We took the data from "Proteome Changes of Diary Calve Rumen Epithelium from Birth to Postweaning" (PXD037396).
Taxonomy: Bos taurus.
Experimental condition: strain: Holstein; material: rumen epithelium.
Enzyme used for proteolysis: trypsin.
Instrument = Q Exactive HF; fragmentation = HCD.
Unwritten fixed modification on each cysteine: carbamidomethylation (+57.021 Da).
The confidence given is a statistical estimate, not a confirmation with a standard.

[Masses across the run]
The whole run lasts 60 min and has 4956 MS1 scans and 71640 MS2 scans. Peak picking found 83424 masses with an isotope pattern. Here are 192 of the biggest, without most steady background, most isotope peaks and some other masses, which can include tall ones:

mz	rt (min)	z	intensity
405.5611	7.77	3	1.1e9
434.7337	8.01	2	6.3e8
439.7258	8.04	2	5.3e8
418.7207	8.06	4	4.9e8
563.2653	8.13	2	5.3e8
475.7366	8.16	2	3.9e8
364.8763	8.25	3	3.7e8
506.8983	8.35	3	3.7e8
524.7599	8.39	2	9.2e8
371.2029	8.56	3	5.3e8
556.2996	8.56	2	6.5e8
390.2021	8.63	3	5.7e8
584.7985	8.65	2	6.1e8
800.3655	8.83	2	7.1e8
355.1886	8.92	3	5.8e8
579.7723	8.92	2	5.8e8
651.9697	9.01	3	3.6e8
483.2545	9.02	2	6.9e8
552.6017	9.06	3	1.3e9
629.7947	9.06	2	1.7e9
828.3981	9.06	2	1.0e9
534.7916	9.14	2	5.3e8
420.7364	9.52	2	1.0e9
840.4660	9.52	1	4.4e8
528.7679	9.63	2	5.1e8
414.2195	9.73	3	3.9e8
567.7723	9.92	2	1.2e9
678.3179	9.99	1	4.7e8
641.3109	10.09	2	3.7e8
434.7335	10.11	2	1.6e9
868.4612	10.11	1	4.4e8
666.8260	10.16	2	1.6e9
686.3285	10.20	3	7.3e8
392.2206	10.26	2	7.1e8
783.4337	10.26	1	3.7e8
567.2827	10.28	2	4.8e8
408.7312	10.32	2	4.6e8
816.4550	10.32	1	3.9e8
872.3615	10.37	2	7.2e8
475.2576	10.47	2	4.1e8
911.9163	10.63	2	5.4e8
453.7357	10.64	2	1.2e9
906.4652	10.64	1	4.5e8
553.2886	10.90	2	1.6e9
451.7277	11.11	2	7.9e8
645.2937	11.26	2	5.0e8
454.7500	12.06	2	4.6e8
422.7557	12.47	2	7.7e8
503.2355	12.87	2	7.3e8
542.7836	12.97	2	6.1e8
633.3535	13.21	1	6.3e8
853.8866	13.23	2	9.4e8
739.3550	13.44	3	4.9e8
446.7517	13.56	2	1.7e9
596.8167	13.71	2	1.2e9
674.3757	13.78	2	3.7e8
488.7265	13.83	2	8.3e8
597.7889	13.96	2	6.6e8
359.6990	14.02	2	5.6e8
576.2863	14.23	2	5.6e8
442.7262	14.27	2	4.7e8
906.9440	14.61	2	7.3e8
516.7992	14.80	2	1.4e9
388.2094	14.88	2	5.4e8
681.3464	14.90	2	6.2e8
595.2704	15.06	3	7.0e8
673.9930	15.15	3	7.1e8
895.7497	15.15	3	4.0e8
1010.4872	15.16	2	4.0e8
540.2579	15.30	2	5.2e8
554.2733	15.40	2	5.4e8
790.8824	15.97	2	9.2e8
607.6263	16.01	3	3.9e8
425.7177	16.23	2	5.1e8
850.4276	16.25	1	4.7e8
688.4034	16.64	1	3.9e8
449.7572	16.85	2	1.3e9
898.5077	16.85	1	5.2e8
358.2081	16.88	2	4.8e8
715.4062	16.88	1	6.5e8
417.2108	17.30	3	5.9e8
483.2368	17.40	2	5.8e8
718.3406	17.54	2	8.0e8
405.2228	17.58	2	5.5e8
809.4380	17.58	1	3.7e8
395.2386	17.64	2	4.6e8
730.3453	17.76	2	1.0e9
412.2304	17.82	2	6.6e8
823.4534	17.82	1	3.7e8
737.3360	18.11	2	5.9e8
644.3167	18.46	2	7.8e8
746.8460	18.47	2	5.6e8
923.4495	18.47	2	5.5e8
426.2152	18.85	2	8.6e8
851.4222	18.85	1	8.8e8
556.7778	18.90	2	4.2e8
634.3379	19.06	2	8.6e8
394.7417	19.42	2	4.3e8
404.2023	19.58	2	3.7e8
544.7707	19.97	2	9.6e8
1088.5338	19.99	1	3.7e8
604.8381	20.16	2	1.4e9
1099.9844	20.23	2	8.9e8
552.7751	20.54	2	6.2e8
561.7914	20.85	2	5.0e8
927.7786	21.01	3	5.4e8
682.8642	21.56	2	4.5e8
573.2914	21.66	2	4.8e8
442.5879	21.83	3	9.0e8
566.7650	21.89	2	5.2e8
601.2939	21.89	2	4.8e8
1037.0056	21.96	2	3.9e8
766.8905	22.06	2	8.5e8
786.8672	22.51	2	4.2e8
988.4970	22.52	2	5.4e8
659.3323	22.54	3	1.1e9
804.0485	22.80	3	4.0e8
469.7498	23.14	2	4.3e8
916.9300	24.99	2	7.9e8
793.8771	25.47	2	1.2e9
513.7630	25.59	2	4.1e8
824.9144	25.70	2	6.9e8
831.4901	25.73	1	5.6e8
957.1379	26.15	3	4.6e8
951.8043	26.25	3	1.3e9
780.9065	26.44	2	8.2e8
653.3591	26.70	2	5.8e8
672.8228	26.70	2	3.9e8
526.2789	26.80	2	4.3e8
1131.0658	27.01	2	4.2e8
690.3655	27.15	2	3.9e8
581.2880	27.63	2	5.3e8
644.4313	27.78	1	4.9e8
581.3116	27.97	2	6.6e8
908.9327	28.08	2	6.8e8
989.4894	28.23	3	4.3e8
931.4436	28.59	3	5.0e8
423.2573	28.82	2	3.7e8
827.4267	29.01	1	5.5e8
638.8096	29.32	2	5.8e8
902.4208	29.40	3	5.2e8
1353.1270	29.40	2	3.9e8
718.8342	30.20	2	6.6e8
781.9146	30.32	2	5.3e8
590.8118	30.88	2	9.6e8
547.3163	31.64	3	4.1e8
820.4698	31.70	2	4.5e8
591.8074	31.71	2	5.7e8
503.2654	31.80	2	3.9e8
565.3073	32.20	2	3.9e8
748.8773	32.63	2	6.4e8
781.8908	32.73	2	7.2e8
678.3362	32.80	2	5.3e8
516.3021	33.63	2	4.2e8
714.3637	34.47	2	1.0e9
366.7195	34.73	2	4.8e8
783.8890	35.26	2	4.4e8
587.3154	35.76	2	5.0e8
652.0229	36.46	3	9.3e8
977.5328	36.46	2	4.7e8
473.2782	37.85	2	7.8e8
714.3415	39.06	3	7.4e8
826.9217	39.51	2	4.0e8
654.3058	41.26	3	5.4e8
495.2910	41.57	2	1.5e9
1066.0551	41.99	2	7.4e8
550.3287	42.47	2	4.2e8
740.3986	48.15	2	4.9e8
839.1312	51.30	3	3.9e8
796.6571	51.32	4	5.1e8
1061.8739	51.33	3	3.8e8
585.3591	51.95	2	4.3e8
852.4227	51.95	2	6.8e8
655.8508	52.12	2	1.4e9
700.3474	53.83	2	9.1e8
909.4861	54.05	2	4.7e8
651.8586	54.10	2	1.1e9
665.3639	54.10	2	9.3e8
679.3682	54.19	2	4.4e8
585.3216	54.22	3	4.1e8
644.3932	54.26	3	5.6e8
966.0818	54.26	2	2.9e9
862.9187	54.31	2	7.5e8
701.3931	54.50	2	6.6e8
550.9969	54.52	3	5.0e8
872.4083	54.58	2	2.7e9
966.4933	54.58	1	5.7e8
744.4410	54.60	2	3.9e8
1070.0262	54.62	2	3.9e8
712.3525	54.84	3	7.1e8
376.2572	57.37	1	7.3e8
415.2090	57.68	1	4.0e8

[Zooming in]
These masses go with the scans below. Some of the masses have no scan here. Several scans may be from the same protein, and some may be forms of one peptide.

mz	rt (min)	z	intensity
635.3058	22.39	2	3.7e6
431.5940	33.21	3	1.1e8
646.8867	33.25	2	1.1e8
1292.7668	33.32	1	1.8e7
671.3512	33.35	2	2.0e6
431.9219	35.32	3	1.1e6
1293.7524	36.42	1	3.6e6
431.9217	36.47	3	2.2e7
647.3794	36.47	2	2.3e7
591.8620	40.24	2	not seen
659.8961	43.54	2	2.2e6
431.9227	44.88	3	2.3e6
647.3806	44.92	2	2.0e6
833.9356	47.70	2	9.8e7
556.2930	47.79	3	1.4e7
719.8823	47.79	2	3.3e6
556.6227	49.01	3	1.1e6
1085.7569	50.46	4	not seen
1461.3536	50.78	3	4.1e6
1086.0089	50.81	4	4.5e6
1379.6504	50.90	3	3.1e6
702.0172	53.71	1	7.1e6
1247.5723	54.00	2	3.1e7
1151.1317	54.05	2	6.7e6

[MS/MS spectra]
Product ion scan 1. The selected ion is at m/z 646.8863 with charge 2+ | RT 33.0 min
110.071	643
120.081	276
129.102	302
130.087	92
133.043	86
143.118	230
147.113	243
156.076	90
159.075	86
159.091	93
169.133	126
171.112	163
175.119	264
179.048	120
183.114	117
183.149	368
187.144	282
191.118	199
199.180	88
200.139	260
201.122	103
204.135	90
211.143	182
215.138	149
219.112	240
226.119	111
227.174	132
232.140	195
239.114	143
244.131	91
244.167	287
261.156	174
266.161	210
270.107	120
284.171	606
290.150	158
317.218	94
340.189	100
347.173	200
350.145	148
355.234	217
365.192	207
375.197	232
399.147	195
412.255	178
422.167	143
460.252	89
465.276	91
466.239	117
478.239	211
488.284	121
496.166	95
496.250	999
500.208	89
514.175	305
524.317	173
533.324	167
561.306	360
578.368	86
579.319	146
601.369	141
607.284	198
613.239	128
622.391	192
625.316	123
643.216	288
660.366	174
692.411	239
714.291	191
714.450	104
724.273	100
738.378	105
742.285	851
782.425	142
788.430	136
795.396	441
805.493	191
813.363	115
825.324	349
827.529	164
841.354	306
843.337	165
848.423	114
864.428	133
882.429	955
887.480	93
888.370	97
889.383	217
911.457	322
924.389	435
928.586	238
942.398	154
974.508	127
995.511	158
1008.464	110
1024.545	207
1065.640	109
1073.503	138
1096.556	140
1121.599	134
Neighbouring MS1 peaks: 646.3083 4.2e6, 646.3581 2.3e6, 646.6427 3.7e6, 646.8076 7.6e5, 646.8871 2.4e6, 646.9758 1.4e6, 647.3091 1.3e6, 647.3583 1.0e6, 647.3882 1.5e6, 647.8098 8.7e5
Matched peaks: 147.113 (y(1)) | 261.156 (y(2)) | 375.197 (y(3)) | 488.284 (y(4)) | 601.369 (y(5)) | 714.450 (y(6)) | 827.529 (y(7)) | 928.586 (y(8)) | 1065.640 (y(9)) | 533.324 (y(9)++) | 365.192 (b(3)) | 466.239 (b(4)) | 579.319 (b(5)) | 692.411 (b(6)) | 805.493 (b(7)) | 129.102 (y(1)-H2O) | 130.087 (y(1)-NH3) | 244.131 (y(2)-NH3) | 524.317 (y(9)-H2O++) | 561.306 (b(5)-H2O) | 200.139 (a(2)) | 110.071 (immonium H)
Proposed peptide: NLHTLILINNK (confident, 99%)
From: Decorin (DCN, P21793)
Probably co-isolated: VPGDEDEVTISGLEPDHK [z=3] - 284.171 (y(2)) | 496.250 (y(4)) | 738.378 (y(6)) | 742.285 (b(7)) | 795.396 (y(7)) | 841.354 (b(8)) | 882.429 (y(8)) | 942.398 (b(9)) | 995.511 (y(9)) | 1096.556 (y(10))

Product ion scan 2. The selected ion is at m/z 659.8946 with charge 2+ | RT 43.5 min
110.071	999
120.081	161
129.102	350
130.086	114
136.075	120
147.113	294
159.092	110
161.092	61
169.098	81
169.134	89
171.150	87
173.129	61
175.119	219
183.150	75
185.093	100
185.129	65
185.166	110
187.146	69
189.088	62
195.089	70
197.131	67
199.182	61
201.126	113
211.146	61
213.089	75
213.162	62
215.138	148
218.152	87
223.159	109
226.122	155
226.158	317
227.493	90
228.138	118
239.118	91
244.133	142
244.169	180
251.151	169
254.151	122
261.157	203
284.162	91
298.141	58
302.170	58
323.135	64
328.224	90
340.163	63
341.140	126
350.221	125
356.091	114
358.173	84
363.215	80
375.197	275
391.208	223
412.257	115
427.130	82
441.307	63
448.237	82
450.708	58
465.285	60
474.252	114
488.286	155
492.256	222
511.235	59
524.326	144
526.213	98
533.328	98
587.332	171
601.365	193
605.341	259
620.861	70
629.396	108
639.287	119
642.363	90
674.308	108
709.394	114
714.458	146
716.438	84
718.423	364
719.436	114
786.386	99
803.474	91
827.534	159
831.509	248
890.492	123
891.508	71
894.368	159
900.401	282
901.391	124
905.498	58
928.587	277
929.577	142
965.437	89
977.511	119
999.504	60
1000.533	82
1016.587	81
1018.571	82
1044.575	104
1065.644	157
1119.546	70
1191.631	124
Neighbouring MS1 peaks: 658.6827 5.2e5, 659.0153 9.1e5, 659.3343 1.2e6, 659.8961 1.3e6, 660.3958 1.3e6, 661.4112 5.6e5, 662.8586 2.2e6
Compared with scan 1, this peptide measures about 26.02 Da heavier. The peaks in common include scan 1's y(3), y(4), y(5), y(6), y(7), y(8), y(9) and y(9)++. Moved by the same mass: that scan's b(3) to 391.208, b(4) to 492.256, b(5) to 605.341, b(6) to 718.423, b(7) to 831.509.
Matched peaks: 147.113 (y(1)) | 261.157 (y(2)) | 375.197 (y(3)) | 488.286 (y(4)) | 601.365 (y(5)) | 714.458 (y(6)) | 827.534 (y(7)) | 928.587 (y(8)) | 1065.644 (y(9)) | 533.328 (y(9)++) | 254.151 (b(2)) | 391.208 (b(3)) | 492.256 (b(4)) | 605.341 (b(5)) | 718.423 (b(6)) | 831.509 (b(7)) | 129.102 (y(1)-H2O) | 130.086 (y(1)-NH3) | 244.133 (y(2)-NH3) | 358.173 (y(3)-NH3) | 524.326 (y(9)-H2O++) | 474.252 (b(4)-H2O) | 587.332 (b(5)-H2O) | 226.158 (a(2)) | 363.215 (a(3)) | 187.146 (int(TL-CO)) | 197.131 (int(TL-H2O)) | 215.138 (int(TL)) | 251.151 (int(LH)) | 328.224 (int(TLI)) | 441.307 (int(TLIL)) | 465.285 (int(LHTL)) | 110.071 (immonium H)
Proposed peptide: [Delta:H(2)C(2)]-NLHTLILINNK (probable, 90%)
From: Decorin (DCN, P21793)

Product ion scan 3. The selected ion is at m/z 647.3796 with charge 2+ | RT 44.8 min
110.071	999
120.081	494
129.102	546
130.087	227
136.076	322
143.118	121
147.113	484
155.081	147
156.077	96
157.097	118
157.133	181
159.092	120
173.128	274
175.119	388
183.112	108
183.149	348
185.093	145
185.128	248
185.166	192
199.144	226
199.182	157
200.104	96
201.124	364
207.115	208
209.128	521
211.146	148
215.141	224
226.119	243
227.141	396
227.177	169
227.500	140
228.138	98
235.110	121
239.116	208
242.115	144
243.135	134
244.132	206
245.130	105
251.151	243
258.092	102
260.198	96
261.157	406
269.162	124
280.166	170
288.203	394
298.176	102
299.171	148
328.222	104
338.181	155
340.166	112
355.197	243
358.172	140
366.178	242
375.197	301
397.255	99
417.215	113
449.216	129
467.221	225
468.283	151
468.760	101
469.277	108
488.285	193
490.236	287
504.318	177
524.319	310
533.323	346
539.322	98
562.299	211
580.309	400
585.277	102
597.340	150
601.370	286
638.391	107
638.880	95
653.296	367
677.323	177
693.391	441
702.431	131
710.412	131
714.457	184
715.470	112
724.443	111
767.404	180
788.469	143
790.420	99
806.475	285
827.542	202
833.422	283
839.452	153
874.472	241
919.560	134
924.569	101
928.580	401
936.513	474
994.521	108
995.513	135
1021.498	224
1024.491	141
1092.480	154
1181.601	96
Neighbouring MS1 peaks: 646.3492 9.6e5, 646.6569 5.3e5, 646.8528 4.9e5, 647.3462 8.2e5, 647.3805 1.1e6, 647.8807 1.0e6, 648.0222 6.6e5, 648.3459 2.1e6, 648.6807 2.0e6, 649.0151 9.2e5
Compared with scan 1, this peptide measures about 0.99 Da heavier. Recurring here: that scan's y(2), y(3), y(4), y(5), y(6), y(7), y(8) and y(9)++. Shifted by that mass: that scan's b(3) to 366.178, b(4) to 467.221, b(5) to 580.309, b(6) to 693.391, b(7) to 806.475.
Matched peaks: 147.113 (y(1)) | 261.157 (y(2)) | 375.197 (y(3)) | 488.285 (y(4)) | 601.370 (y(5)) | 714.457 (y(6)) | 827.542 (y(7)) | 928.580 (y(8)) | 533.323 (y(9)++) | 366.178 (b(3)) | 467.221 (b(4)) | 580.309 (b(5)) | 693.391 (b(6)) | 806.475 (b(7)) | 919.560 (b(8)) | 129.102 (y(1)-H2O) | 130.087 (y(1)-NH3) | 244.132 (y(2)-NH3) | 358.172 (y(3)-NH3) | 524.319 (y(9)-H2O++) | 449.216 (b(4)-H2O) | 562.299 (b(5)-H2O) | 788.469 (b(7)-H2O) | 201.124 (a(2)) | 338.181 (a(3)) | 328.222 (int(TLI)) | 110.071 (immonium H)
Proposed peptide: N[Deamidated]LHTLILINNK (confident, 99%)
From: Decorin (DCN, P21793)

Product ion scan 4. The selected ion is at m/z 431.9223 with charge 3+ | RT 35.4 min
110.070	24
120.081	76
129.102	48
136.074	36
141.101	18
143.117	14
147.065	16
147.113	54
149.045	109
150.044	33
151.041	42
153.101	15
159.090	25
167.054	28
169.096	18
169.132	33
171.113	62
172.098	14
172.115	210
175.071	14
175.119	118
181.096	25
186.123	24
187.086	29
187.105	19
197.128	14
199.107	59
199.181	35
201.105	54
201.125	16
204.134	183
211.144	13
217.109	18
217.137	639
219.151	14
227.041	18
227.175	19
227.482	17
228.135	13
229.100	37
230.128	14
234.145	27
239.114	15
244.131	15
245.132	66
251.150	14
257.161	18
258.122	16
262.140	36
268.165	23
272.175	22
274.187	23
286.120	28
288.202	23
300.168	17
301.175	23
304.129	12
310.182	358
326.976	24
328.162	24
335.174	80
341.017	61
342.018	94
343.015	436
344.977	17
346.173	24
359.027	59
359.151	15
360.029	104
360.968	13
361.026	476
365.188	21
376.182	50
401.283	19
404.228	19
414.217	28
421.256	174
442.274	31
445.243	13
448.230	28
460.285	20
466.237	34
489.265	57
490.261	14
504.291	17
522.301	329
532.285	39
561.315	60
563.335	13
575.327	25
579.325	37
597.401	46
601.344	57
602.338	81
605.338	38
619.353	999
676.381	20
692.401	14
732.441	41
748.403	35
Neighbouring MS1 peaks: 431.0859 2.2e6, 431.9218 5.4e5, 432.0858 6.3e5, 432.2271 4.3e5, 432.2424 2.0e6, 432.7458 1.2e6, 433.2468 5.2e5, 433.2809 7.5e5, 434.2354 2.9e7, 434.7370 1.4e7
Compared with scan 1, this peptide measures about 0.99 Da heavier. Shared peaks include that scan's b(3), b(4), b(5), b(6) and y(1). Moved by the same mass: scan 1's y(2) to 262.140, y(3) to 376.182, y(4) to 489.265.
Matched peaks: 147.113 (y(1)) | 262.140 (y(2)) | 376.182 (y(3)) | 489.265 (y(4)) | 245.132 (y(4)++) | 228.135 (b(2)) | 365.188 (b(3)) | 466.237 (b(4)) | 579.325 (b(5)) | 692.401 (b(6)) | 129.102 (y(1)-H2O) | 359.151 (y(3)-NH3) | 448.230 (b(4)-H2O) | 561.315 (b(5)-H2O) | 110.070 (immonium H)
Proposed peptide: NLHTLILINN[Deamidated]K (probable, 85%); NLHTLILIN[Deamidated]NK (unlikely, 5%)
The peaks do not settle the modification site.
From: Decorin (DCN, P21793)

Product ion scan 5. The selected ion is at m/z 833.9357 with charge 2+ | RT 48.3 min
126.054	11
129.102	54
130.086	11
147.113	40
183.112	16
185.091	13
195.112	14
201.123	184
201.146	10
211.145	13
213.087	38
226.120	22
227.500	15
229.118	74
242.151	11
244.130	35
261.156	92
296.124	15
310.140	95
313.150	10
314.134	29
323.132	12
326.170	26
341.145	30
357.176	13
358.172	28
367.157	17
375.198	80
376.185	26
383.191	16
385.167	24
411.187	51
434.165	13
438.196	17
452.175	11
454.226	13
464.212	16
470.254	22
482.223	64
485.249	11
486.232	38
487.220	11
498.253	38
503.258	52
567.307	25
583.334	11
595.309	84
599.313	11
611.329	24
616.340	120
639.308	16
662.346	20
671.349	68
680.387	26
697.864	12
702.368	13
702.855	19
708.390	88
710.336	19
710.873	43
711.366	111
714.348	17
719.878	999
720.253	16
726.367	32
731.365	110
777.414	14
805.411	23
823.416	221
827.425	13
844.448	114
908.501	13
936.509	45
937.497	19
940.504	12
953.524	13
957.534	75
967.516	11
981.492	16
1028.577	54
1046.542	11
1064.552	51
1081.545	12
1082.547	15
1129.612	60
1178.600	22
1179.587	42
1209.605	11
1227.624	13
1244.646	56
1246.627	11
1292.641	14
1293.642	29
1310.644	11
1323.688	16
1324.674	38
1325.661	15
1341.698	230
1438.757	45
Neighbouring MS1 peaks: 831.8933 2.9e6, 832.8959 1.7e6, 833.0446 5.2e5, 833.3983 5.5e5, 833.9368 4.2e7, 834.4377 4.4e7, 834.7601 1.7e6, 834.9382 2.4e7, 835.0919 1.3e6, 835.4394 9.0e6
Matched peaks: 147.113 (y(1)) | 261.156 (y(2)) | 375.198 (y(3)) | 503.258 (y(4)) | 616.340 (y(5)) | 731.365 (y(6)) | 844.448 (y(7)) | 957.534 (y(8)) | 1028.577 (y(9)) | 1129.612 (y(10)) | 1244.646 (y(11)) | 1341.698 (y(12)) | 671.349 (y(12)++) | 1438.757 (y(13)) | 719.878 (y(13)++) | 229.118 (b(2)) | 326.170 (b(3)) | 639.308 (b(6)) | 710.336 (b(7)) | 823.416 (b(8)) | 936.509 (b(9)) | 129.102 (y(1)-H2O) | 130.086 (y(1)-NH3) | 244.130 (y(2)-NH3) | 358.172 (y(3)-NH3) | 485.249 (y(4)-H2O) | 486.232 (y(4)-NH3) | 599.313 (y(5)-NH3) | 714.348 (y(6)-NH3) | 827.425 (y(7)-NH3) | 940.504 (y(8)-NH3) | 1227.624 (y(11)-NH3) | 1323.688 (y(12)-H2O) | 1324.674 (y(12)-NH3) | 662.346 (y(12)-H2O++) | 710.873 (y(13)-H2O++) | 711.366 (y(13)-NH3++) | 805.411 (b(8)-H2O) | 201.123 (a(2)) | 185.091 (int(PD-CO)) | 195.112 (int(PP)) | 211.145 (int(LP)) | 213.087 (int(PD)) | 242.151 (int(LQ)) | 296.124 (int(PDT-H2O)) | 310.140 (int(PPD)) | 314.134 (int(PDT)) | 357.176 (int(DLQ)) | 411.187 (int(PPDT)) | 482.223 (int(PPDTA)) | 498.253 (int(PDTAL)) | 595.309 (int(PPDTAL))
Proposed peptide: DLPPDTALLDLQNNK (confident, 99%)
From: Decorin (DCN, P21793)

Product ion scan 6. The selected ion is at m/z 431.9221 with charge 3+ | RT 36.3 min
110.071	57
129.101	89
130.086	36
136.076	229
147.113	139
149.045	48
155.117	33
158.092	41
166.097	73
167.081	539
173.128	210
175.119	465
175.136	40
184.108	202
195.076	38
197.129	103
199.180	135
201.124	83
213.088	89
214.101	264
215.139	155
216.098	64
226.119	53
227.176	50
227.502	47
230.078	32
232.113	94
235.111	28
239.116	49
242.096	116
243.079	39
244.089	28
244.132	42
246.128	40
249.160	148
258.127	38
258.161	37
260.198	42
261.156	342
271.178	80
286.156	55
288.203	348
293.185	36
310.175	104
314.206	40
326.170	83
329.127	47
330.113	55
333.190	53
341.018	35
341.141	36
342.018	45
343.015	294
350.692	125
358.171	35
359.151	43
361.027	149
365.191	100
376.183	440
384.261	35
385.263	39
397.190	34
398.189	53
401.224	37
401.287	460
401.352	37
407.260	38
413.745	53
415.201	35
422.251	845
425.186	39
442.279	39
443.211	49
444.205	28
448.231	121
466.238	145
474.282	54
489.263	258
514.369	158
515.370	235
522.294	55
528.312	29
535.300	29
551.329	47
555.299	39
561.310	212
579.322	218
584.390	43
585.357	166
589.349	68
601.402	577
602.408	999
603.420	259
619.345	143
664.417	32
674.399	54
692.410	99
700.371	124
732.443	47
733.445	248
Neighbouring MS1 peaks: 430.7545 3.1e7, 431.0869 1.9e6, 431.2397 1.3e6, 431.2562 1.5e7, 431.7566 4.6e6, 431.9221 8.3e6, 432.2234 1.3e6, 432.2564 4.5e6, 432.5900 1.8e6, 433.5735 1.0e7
Same precursor as scan 4. A modification may sit on another residue here, which would move the fragments between the two sites. The peaks in common include that scan's b(3), b(4), b(5), b(6), y(1), y(3) and y(4).
Matched peaks: 147.113 (y(1)) | 261.156 (y(2)) | 376.183 (y(3)) | 489.263 (y(4)) | 365.191 (b(3)) | 466.238 (b(4)) | 579.322 (b(5)) | 692.410 (b(6)) | 129.101 (y(1)-H2O) | 130.086 (y(1)-NH3) | 244.132 (y(2)-NH3) | 358.171 (y(3)-H2O) | 359.151 (y(3)-NH3) | 448.231 (b(4)-H2O) | 561.310 (b(5)-H2O) | 674.399 (b(6)-H2O) | 551.329 (a(5)) | 664.417 (a(6)) | 110.071 (immonium H)
Proposed peptide: NLHTLILIN[Deamidated]NK (probable, 95%)
From: Decorin (DCN, P21793)

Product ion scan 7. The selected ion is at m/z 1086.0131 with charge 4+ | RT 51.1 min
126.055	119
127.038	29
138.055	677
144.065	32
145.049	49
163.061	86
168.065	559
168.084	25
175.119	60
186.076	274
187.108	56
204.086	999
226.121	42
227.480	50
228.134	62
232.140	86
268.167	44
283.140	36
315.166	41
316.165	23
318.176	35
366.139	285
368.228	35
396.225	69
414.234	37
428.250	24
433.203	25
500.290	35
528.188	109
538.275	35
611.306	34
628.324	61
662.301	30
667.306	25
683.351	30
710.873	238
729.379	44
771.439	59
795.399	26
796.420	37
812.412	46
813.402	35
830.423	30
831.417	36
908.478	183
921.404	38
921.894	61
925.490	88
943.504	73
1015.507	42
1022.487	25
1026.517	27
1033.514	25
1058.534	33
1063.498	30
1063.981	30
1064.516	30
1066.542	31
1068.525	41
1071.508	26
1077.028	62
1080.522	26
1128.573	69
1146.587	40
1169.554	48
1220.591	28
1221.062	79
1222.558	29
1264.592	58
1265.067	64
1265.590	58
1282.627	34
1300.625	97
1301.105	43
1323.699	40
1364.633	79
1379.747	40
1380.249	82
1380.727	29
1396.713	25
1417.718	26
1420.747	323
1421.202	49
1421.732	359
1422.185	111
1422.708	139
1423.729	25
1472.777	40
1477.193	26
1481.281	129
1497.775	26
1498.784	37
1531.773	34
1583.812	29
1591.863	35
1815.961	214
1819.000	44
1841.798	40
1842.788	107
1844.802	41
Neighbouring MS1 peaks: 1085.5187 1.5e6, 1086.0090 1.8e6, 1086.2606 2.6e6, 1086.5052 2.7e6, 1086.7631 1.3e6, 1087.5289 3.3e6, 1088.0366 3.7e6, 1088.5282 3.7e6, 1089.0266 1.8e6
Matched peaks: 318.176 (y(3)) | 433.203 (y(4)) | 683.351 (y(6)) | 796.420 (y(7)) | 925.490 (y(8)) | 1026.517 (y(9)) | 1323.699 (y(12)) | 1420.747 (y(13)) | 710.873 (y(13)++) | 1815.961 (y(17)) | 908.478 (y(17)++) | 628.324 (b(6)) | 729.379 (b(7)) | 830.423 (b(8)) | 943.504 (b(9)) | 611.306 (b(6)-NH3) | 812.412 (b(8)-H2O) | 813.402 (b(8)-NH3) | 138.055 (ox HexNAc fragment) | 144.065 (ox HexNAc fragment) | 168.065 (ox HexNAc-2H2O) | 186.076 (ox HexNAc-H2O) | 204.086 (ox HexNAc) | 366.139 (ox HexHexNAc) | 528.188 (ox Hex2HexNAc) | 1379.747 (Y0++) | 1481.281 (Y1++) | 228.134 (int(NI)) | 268.167 (int(GLP)) | 283.140 (int(PQG)) | 396.225 (int(IPQG)) | 1380.249 (Y0++ isotope)
Proposed peptide: IADTN[Glycan:HexNAc3Hex6]ITTIPQGLPPSLTELHLDGNK picked at isotope +1 (probable, 90%)
From: Decorin (DCN, P21793)

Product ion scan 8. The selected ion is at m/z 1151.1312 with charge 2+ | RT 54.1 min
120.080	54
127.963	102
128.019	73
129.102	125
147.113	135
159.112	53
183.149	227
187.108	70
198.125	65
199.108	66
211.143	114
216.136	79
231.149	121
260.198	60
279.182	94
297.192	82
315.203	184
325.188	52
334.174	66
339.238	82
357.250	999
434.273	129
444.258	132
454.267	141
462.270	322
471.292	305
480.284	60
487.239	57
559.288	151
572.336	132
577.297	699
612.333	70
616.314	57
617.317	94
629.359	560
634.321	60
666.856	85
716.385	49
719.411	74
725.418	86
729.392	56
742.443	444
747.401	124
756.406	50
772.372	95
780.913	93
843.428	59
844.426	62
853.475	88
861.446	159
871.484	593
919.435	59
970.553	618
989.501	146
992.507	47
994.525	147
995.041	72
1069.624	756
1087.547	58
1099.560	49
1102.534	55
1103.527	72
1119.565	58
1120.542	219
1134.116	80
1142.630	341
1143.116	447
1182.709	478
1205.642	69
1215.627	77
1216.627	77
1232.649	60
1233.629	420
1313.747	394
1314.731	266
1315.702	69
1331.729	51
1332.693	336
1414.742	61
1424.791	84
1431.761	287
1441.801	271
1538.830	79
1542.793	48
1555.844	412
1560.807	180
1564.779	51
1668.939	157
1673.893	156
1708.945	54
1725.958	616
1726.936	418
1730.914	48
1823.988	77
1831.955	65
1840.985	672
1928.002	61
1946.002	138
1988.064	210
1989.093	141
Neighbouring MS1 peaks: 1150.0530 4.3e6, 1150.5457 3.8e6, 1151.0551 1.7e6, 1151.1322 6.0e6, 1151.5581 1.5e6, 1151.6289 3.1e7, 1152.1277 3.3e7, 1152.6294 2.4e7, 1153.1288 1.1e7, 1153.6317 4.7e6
Matched peaks: 147.113 (y(1)) | 260.198 (y(2)) | 357.250 (y(3)) | 471.292 (y(4)) | 572.336 (y(5)) | 629.359 (y(6)) | 742.443 (y(7)) | 871.484 (y(8)) | 970.553 (y(9)) | 1069.624 (y(10)) | 1182.709 (y(11)) | 1313.747 (y(12)) | 1441.801 (y(13)) | 1555.844 (y(14)) | 1668.939 (y(15)) | 1725.958 (y(16)) | 216.136 (b(2)) | 315.203 (b(3)) | 462.270 (b(4)) | 1119.565 (b(10)) | 1232.649 (b(11)) | 1331.729 (b(12)) | 129.102 (y(1)-H2O) | 339.238 (y(3)-H2O) | 454.267 (y(4)-NH3) | 612.333 (y(6)-NH3) | 725.418 (y(7)-NH3) | 853.475 (y(8)-H2O) | 1424.791 (y(13)-NH3) | 1538.830 (y(14)-NH3) | 1708.945 (y(16)-NH3) | 198.125 (b(2)-H2O) | 199.108 (b(2)-NH3) | 297.192 (b(3)-H2O) | 444.258 (b(4)-H2O) | 559.288 (b(5)-NH3) | 616.314 (b(6)-NH3) | 729.392 (b(7)-NH3) | 843.428 (b(8)-NH3) | 1102.534 (b(10)-NH3) | 1215.627 (b(11)-NH3) | 1542.793 (b(14)-NH3) | 1928.002 (b(18)-NH3) | 434.273 (a(4)) | 1142.630 (p-NH3++) | 159.112 (int(SV-CO)) | 183.149 (int(PL-CO)) | 187.108 (int(SV)) | 211.143 (int(PL)) | 325.188 (int(NPL)) | 334.174 (int(SVF)) | 120.080 (immonium F) | 844.426 (b(8)-NH3 isotope) | 1216.627 (b(11)-NH3 isotope)
Proposed peptide: KSVFNGLNQMIVVELGTNPLK (confident, 99%)
From: Decorin (DCN, P21793)

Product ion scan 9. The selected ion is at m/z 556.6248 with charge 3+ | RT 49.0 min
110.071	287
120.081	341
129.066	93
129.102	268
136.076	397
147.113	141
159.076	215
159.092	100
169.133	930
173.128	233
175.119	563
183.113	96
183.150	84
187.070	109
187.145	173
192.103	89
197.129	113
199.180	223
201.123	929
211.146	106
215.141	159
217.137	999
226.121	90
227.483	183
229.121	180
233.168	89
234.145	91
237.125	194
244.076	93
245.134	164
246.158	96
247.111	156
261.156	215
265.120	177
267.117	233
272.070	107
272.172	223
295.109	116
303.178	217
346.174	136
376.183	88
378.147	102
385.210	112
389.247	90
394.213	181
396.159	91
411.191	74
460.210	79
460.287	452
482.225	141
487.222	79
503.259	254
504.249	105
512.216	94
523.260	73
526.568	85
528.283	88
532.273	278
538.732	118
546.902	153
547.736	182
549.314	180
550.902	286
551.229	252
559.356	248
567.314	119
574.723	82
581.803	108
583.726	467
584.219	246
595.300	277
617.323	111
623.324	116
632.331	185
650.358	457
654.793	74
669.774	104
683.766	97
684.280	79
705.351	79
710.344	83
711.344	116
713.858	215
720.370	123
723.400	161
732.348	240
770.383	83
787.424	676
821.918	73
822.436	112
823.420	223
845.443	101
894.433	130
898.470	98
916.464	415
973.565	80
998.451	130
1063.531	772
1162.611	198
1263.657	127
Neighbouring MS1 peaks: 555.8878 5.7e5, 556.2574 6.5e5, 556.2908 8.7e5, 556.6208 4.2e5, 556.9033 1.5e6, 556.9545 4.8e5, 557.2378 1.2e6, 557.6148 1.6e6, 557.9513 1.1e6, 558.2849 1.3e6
Compared with scan 5, this peptide measures about 1.00 Da heavier. Shared peaks include scan 5's b(2), b(7), b(8), y(1) and y(2). Shifted by that mass, divided by the ion's charge: scan 5's y(4) to 504.249, y(5) to 617.323, y(6) to 732.348, y(7) to 845.443, y(13)++ to 720.370.
Matched peaks: 147.113 (y(1)) | 261.156 (y(2)) | 376.183 (y(3)) | 504.249 (y(4)) | 617.323 (y(5)) | 732.348 (y(6)) | 845.443 (y(7)) | 623.324 (y(11)++) | 720.370 (y(13)++) | 229.121 (b(2)) | 710.344 (b(7)) | 823.420 (b(8)) | 129.102 (y(1)-H2O) | 487.222 (y(4)-NH3) | 201.123 (a(2))
Proposed peptide: DLPPDTALLDLQN[Deamidated]NK (probable, 85%); DLPPDTALLDLQNN[Deamidated]K (unlikely, 5%)
The peaks do not settle the modification site.
From: Decorin (DCN, P21793)

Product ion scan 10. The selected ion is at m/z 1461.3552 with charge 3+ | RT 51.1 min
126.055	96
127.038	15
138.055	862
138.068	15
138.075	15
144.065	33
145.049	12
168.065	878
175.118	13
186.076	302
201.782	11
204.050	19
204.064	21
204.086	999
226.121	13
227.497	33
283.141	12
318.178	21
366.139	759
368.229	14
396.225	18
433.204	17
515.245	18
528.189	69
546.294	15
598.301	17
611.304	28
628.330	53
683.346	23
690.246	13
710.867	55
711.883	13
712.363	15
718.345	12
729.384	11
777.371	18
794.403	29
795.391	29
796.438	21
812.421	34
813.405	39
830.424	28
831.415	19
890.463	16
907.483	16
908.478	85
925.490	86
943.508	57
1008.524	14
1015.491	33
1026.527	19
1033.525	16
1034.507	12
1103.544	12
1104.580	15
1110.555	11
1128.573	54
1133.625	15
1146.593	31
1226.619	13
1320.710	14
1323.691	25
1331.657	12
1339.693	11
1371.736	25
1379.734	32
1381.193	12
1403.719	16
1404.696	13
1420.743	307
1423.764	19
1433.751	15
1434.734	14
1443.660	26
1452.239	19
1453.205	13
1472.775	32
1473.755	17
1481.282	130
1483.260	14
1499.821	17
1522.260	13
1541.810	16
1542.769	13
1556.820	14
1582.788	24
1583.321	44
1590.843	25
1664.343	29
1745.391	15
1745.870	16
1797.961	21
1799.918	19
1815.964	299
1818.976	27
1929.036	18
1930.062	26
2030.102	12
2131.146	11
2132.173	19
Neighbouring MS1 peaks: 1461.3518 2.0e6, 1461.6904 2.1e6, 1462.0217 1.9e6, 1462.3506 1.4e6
Matched peaks: 318.178 (y(3)) | 433.204 (y(4)) | 546.294 (y(5)) | 683.346 (y(6)) | 796.438 (y(7)) | 925.490 (y(8)) | 1026.527 (y(9)) | 1226.619 (y(11)) | 1323.691 (y(12)) | 1420.743 (y(13)) | 710.867 (y(13)++) | 1590.843 (y(15)) | 1815.964 (y(17)) | 908.478 (y(17)++) | 1929.036 (y(18)) | 2030.102 (y(19)) | 2131.146 (y(20)) | 515.245 (b(5)) | 628.330 (b(6)) | 729.384 (b(7)) | 830.424 (b(8)) | 943.508 (b(9)) | 1008.524 (y(9)-H2O) | 1403.719 (y(13)-NH3) | 1797.961 (y(17)-H2O) | 611.304 (b(6)-NH3) | 712.363 (b(7)-NH3) | 812.421 (b(8)-H2O) | 813.405 (b(8)-NH3) | 1320.710 (b(13)-H2O) | 138.055 (ox HexNAc fragment) | 144.065 (ox HexNAc fragment) | 168.065 (ox HexNAc-2H2O) | 186.076 (ox HexNAc-H2O) | 204.086 (ox HexNAc) | 366.139 (ox HexHexNAc) | 528.189 (ox Hex2HexNAc) | 1379.734 (Y0++) | 1481.282 (Y1++) | 1582.788 (Y2++) | 226.121 (int(PQ)) | 283.141 (int(PQG)) | 396.225 (int(IPQG))
Proposed peptide: IADTN[Glycan:HexNAc4Hex5]ITTIPQGLPPSLTELHLDGNK picked at isotope +1 (probable, 90%)
From: Decorin (DCN, P21793)

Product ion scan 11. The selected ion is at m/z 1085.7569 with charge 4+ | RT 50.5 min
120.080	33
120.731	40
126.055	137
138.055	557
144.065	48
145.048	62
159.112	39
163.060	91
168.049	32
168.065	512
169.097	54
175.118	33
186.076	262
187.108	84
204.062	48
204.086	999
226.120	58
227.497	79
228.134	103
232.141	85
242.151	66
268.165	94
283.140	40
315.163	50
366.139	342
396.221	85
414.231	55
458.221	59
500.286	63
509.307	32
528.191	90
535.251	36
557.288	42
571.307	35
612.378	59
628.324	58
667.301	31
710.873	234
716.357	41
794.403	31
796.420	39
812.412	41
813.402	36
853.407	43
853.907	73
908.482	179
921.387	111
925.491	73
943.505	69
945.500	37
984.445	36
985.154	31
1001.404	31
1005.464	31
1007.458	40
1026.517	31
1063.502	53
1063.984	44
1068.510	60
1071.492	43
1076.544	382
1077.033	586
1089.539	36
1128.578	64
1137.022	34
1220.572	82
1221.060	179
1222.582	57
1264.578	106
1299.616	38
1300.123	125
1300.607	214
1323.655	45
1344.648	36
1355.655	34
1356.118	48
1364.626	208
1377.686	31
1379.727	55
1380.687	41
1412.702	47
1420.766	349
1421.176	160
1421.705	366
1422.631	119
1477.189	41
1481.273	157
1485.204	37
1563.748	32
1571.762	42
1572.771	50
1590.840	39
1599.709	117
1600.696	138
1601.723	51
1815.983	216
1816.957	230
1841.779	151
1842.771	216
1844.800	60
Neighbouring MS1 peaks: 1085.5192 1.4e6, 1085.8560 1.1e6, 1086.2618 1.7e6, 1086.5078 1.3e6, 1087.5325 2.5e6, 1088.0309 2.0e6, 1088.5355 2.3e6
Matched peaks: 796.420 (y(7)) | 925.491 (y(8)) | 1026.517 (y(9)) | 1420.766 (y(13)) | 710.873 (y(13)++) | 1590.840 (y(15)) | 1815.983 (y(17)) | 908.482 (y(17)++) | 628.324 (b(6)) | 943.505 (b(9)) | 812.412 (b(8)-H2O) | 813.402 (b(8)-NH3) | 1816.957 (b(18)-NH3) | 138.055 (ox HexNAc fragment) | 144.065 (ox HexNAc fragment) | 168.065 (ox HexNAc-2H2O) | 186.076 (ox HexNAc-H2O) | 204.086 (ox HexNAc) | 366.139 (ox HexHexNAc) | 528.191 (ox Hex2HexNAc) | 1379.727 (Y0++) | 1481.273 (Y1++) | 228.134 (int(NI)) | 268.165 (int(GLP)) | 283.140 (int(PQG)) | 396.221 (int(IPQG))
Proposed peptide: IADTN[Glycan:HexNAc3Hex6]ITTIPQGLPPSLTELHLDGNK (probable, 90%)
From: Decorin (DCN, P21793)

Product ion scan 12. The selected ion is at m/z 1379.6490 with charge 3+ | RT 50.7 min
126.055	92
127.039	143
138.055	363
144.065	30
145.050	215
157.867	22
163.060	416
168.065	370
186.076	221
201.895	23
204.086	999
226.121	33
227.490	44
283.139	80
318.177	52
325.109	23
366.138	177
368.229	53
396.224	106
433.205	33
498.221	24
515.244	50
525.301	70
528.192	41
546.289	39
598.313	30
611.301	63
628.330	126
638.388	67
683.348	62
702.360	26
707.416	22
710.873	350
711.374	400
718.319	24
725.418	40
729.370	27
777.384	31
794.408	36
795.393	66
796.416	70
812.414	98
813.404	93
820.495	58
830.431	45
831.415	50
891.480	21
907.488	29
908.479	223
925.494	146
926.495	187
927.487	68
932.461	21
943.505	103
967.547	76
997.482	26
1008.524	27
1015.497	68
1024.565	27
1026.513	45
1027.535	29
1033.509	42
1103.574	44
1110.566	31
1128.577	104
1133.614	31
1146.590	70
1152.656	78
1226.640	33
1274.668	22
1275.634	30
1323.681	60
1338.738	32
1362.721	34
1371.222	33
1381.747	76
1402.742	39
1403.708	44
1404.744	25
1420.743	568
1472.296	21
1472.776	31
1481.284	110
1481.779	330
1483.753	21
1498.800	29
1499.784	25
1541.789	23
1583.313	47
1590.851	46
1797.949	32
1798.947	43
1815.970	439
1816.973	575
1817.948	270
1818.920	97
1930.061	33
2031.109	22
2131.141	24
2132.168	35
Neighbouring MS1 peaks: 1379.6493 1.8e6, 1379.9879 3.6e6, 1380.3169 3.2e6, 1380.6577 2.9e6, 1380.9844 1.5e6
Matched peaks: no assignments
Proposed peptide: not identified

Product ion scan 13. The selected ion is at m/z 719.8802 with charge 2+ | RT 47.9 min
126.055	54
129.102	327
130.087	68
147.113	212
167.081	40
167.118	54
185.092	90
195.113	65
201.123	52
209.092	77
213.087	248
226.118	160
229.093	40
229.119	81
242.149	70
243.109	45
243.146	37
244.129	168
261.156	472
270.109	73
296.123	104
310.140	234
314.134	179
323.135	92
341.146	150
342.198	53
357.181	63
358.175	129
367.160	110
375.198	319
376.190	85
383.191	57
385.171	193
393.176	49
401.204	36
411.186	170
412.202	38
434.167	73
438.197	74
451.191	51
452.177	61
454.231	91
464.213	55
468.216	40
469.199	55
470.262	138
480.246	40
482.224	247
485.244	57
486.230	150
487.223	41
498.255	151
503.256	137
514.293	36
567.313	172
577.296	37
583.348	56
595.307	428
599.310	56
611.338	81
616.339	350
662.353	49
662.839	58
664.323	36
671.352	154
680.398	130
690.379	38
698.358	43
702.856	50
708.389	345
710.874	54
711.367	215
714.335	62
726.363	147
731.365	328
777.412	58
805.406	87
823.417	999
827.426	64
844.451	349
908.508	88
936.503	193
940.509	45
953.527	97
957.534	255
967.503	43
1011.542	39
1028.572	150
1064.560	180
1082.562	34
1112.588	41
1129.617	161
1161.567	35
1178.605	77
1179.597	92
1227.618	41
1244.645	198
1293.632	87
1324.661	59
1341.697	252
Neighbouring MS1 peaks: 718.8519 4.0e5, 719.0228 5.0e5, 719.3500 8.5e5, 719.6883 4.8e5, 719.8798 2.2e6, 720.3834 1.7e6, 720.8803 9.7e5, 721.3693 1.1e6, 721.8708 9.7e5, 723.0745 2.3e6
Compared with scan 5, the neutral mass is about 228.11 Da lighter. Recurring here: scan 5's y(6), y(7), y(8), y(9), y(10), y(11), y(12) and y(12)++. Shifted by that mass: scan 5's b(6) to 411.186 (b(4) here), b(7) to 482.224 (b(5) here), b(8) to 595.307 (b(6) here), b(9) to 708.389 (b(7) here).
Matched peaks: 147.113 (y(1)) | 261.156 (y(2)) | 375.198 (y(3)) | 503.256 (y(4)) | 616.339 (y(5)) | 731.365 (y(6)) | 844.451 (y(7)) | 957.534 (y(8)) | 1028.572 (y(9)) | 1129.617 (y(10)) | 1244.645 (y(11)) | 1341.697 (y(12)) | 671.352 (y(12)++) | 195.113 (b(2)) | 310.140 (b(3)) | 411.186 (b(4)) | 482.224 (b(5)) | 595.307 (b(6)) | 708.389 (b(7)) | 823.417 (b(8)) | 936.503 (b(9)) | 1064.560 (b(10)) | 1178.605 (b(11)) | 129.102 (y(1)-H2O) | 130.087 (y(1)-NH3) | 243.146 (y(2)-H2O) | 244.129 (y(2)-NH3) | 358.175 (y(3)-NH3) | 485.244 (y(4)-H2O) | 486.230 (y(4)-NH3) | 599.310 (y(5)-NH3) | 714.335 (y(6)-NH3) | 357.181 (y(6)-H2O++) | 827.426 (y(7)-NH3) | 940.509 (y(8)-NH3) | 470.262 (y(8)-H2O++) | 1011.542 (y(9)-NH3) | 1112.588 (y(10)-NH3) | 1227.618 (y(11)-NH3) | 1324.661 (y(12)-NH3) | 662.353 (y(12)-H2O++) | 662.839 (y(12)-NH3++) | 393.176 (b(4)-H2O) | 464.213 (b(5)-H2O) | 577.296 (b(6)-H2O) | 690.379 (b(7)-H2O) | 805.406 (b(8)-H2O) | 1161.567 (b(11)-NH3) | 167.118 (a(2)) | 383.191 (a(4)) | 454.231 (a(5)) | 567.313 (a(6)) | 680.398 (a(7)) | 908.508 (a(9)) | 710.874 (p-H2O++) | 711.367 (p-NH3++) | 185.092 (int(PD-CO)) | 201.123 (int(LD-CO)) | 213.087 (int(PD)) | 229.093 (int(NN)) | 229.119 (int(LD)) | 242.149 (int(LQ)) | 243.109 (int(QN)) | 296.123 (int(PDT-H2O)) | 314.134 (int(PDT)) | 385.171 (int(PDTA)) | 401.204 (int(DTAL)) | 498.255 (int(PDTAL)) | 611.338 (int(PDTALL))
Proposed peptide: PPDTALLDLQNNK (confident, 99%)
From: Decorin (DCN, P21793)

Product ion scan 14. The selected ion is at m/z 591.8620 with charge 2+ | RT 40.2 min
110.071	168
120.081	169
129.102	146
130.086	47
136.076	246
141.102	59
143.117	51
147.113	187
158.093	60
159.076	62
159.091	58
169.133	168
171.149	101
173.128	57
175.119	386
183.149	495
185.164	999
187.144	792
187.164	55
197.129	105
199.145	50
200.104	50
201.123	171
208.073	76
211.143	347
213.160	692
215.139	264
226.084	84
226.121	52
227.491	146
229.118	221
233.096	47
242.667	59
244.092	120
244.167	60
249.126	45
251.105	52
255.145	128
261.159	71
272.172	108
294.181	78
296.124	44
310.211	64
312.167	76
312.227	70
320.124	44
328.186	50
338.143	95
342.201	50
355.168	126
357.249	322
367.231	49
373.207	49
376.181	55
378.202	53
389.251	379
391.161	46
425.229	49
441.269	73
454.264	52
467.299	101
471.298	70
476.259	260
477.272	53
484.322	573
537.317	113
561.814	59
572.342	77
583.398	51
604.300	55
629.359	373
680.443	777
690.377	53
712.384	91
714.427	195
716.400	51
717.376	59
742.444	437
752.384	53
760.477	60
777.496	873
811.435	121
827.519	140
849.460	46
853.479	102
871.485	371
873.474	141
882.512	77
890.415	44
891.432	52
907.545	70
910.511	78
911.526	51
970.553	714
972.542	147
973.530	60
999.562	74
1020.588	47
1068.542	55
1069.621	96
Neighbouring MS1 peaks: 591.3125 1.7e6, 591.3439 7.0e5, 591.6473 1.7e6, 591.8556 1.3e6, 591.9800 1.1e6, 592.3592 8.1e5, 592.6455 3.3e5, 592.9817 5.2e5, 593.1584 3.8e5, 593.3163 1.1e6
Relative to scan 8, this peptide measures about 1118.54 Da lighter. Shared peaks include that scan's y(1), y(3), y(5), y(6), y(7), y(8), y(9) and y(10).
Matched peaks: 147.113 (y(1)) | 357.249 (y(3)) | 572.342 (y(5)) | 629.359 (y(6)) | 742.444 (y(7)) | 871.485 (y(8)) | 970.553 (y(9)) | 1069.621 (y(10)) | 213.160 (b(2)) | 312.227 (b(3)) | 441.269 (b(4)) | 129.102 (y(1)-H2O) | 130.086 (y(1)-NH3) | 454.264 (y(4)-NH3) | 853.479 (y(8)-H2O) | 477.272 (y(9)-NH3++) | 185.164 (a(2)) | 328.186 (int(VVE)) | 342.201 (int(VEL))
Proposed peptide: IVVELGTNPLK (confident, 99%)
From: Decorin (DCN, P21793)

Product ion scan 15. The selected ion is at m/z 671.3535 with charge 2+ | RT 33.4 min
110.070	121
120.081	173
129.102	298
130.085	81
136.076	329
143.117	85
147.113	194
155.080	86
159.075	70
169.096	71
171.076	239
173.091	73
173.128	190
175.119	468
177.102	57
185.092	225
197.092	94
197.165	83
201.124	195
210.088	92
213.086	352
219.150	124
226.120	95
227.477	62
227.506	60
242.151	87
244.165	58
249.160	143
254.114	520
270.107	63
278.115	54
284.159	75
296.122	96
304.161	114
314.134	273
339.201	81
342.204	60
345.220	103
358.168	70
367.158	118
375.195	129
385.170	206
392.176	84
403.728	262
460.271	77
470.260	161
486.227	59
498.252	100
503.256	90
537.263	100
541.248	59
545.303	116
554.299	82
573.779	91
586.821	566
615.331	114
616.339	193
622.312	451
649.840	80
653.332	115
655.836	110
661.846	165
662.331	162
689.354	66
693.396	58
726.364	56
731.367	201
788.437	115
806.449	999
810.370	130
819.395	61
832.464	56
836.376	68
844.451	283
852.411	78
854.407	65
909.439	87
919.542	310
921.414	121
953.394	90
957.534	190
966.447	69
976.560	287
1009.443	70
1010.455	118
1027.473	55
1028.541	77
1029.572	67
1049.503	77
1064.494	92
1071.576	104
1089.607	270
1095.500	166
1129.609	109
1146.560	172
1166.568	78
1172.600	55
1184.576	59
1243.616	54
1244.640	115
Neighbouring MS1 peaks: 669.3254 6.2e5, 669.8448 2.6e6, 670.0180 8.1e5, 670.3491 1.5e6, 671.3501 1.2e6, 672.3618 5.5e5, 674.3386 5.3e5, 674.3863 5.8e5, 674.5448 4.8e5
Compared with scan 13, the neutral mass is about 97.05 Da lighter. Shared peaks include scan 13's y(3), y(4), y(5), y(6), y(7), y(8), y(10) and y(11). Moved by the same mass: scan 13's b(3) to 213.086 (b(2) here), b(4) to 314.134 (b(3) here), b(5) to 385.170 (b(4) here), b(6) to 498.252 (b(5) here), b(8) to 726.364 (b(7) here).
Matched peaks: 147.113 (y(1)) | 375.195 (y(3)) | 503.256 (y(4)) | 616.339 (y(5)) | 731.367 (y(6)) | 844.451 (y(7)) | 957.534 (y(8)) | 1129.609 (y(10)) | 1244.640 (y(11)) | 213.086 (b(2)) | 314.134 (b(3)) | 385.170 (b(4)) | 498.252 (b(5)) | 726.364 (b(7)) | 129.102 (y(1)-H2O) | 130.085 (y(1)-NH3) | 358.168 (y(3)-NH3) | 486.227 (y(4)-NH3) | 296.122 (b(3)-H2O) | 367.158 (b(4)-H2O) | 185.092 (a(2)) | 470.260 (a(5)) | 342.204 (int(LLD))
Proposed peptide: PDTALLDLQNNK (confident, 99%)
From: Decorin (DCN, P21793)

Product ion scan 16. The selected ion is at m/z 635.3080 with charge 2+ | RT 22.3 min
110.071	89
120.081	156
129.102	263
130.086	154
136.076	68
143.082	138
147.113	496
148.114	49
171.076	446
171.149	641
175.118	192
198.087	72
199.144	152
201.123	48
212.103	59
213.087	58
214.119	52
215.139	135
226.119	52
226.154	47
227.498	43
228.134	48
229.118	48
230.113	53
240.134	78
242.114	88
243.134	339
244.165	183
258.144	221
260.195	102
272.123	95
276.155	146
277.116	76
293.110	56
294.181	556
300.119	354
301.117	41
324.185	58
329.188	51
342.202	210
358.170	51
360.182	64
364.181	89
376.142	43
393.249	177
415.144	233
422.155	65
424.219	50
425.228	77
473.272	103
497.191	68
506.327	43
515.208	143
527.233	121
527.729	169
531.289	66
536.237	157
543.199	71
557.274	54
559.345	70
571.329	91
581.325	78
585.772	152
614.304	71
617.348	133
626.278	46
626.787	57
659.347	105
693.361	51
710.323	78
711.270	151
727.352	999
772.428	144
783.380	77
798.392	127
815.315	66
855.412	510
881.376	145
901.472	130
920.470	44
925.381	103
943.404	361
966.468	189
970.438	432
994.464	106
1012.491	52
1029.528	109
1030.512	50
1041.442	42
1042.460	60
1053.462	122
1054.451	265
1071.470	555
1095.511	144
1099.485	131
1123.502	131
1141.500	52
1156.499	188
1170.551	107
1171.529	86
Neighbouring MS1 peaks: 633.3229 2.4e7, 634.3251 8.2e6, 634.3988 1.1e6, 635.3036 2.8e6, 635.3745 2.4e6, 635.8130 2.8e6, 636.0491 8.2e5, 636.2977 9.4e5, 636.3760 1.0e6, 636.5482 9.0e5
Matched peaks: 147.113 (y(1)) | 276.155 (y(2)) | 559.345 (y(5)) | 783.380 (y(7)) | 943.404 (y(8)) | 1071.470 (y(9)) | 536.237 (y(9)++) | 1170.551 (y(10)) | 585.772 (y(10)++) | 199.144 (b(2)) | 711.270 (b(6)) | 881.376 (b(8)) | 994.464 (b(9)) | 1123.502 (b(10)) | 129.102 (y(1)-H2O) | 130.086 (y(1)-NH3) | 258.144 (y(2)-H2O) | 1053.462 (y(9)-H2O) | 1054.451 (y(9)-NH3) | 527.233 (y(9)-H2O++) | 527.729 (y(9)-NH3++) | 171.149 (a(2)) | 966.468 (a(9)) | 1095.511 (a(10)) | 626.787 (p-NH3++) | 148.114 (y(1) isotope)
Proposed peptide: VVQCSDLGLEK, carrying a sodium ion in place of a proton (+21.982 Da) at an undetermined site (probable, 90%)
From: Decorin (DCN, P21793)

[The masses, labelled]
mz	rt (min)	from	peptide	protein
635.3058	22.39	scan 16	VVQCSDLGLEK with a sodium ion in place of a proton (+21.982 Da); the site is not settled	DCN
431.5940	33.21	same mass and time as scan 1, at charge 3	NLHTLILINNK	DCN
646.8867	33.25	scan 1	NLHTLILINNK	DCN
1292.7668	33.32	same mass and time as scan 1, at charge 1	NLHTLILINNK	DCN
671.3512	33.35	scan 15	PDTALLDLQNNK	DCN
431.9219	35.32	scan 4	NLHTLILINN[Deamidated]K (site uncertain)	DCN
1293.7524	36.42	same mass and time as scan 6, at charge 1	NLHTLILIN[Deamidated]NK	DCN
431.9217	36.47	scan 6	NLHTLILIN[Deamidated]NK	DCN
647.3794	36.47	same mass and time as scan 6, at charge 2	NLHTLILIN[Deamidated]NK	DCN
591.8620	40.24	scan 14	IVVELGTNPLK	DCN
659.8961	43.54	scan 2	[Delta:H(2)C(2)]-NLHTLILINNK	DCN
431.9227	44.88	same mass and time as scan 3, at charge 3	N[Deamidated]LHTLILINNK	DCN
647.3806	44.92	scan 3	N[Deamidated]LHTLILINNK	DCN
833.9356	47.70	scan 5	DLPPDTALLDLQNNK	DCN
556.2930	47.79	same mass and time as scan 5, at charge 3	DLPPDTALLDLQNNK	DCN
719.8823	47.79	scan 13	PPDTALLDLQNNK	DCN
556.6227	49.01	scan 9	DLPPDTALLDLQN[Deamidated]NK (site uncertain)	DCN
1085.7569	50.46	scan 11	IADTN[Glycan:HexNAc3Hex6]ITTIPQGLPPSLTELHLDGNK	DCN
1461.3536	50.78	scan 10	IADTN[Glycan:HexNAc4Hex5]ITTIPQGLPPSLTELHLDGNK picked at isotope +1	DCN
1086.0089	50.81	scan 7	IADTN[Glycan:HexNAc3Hex6]ITTIPQGLPPSLTELHLDGNK picked at isotope +1	DCN
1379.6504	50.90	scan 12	no label	-
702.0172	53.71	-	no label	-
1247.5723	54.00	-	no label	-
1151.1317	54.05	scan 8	KSVFNGLNQMIVVELGTNPLK	DCN

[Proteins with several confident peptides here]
- Scans 1, 2, 3, 4, 5, 6, 7, 8, 9, 10, 11, 13, 14, 15 and 16: 8 peptides of Decorin (DCN, P21793). These scans cover residues 65-75, 79-93, 107-117, 168-188 and 208-233 of its 360 residues.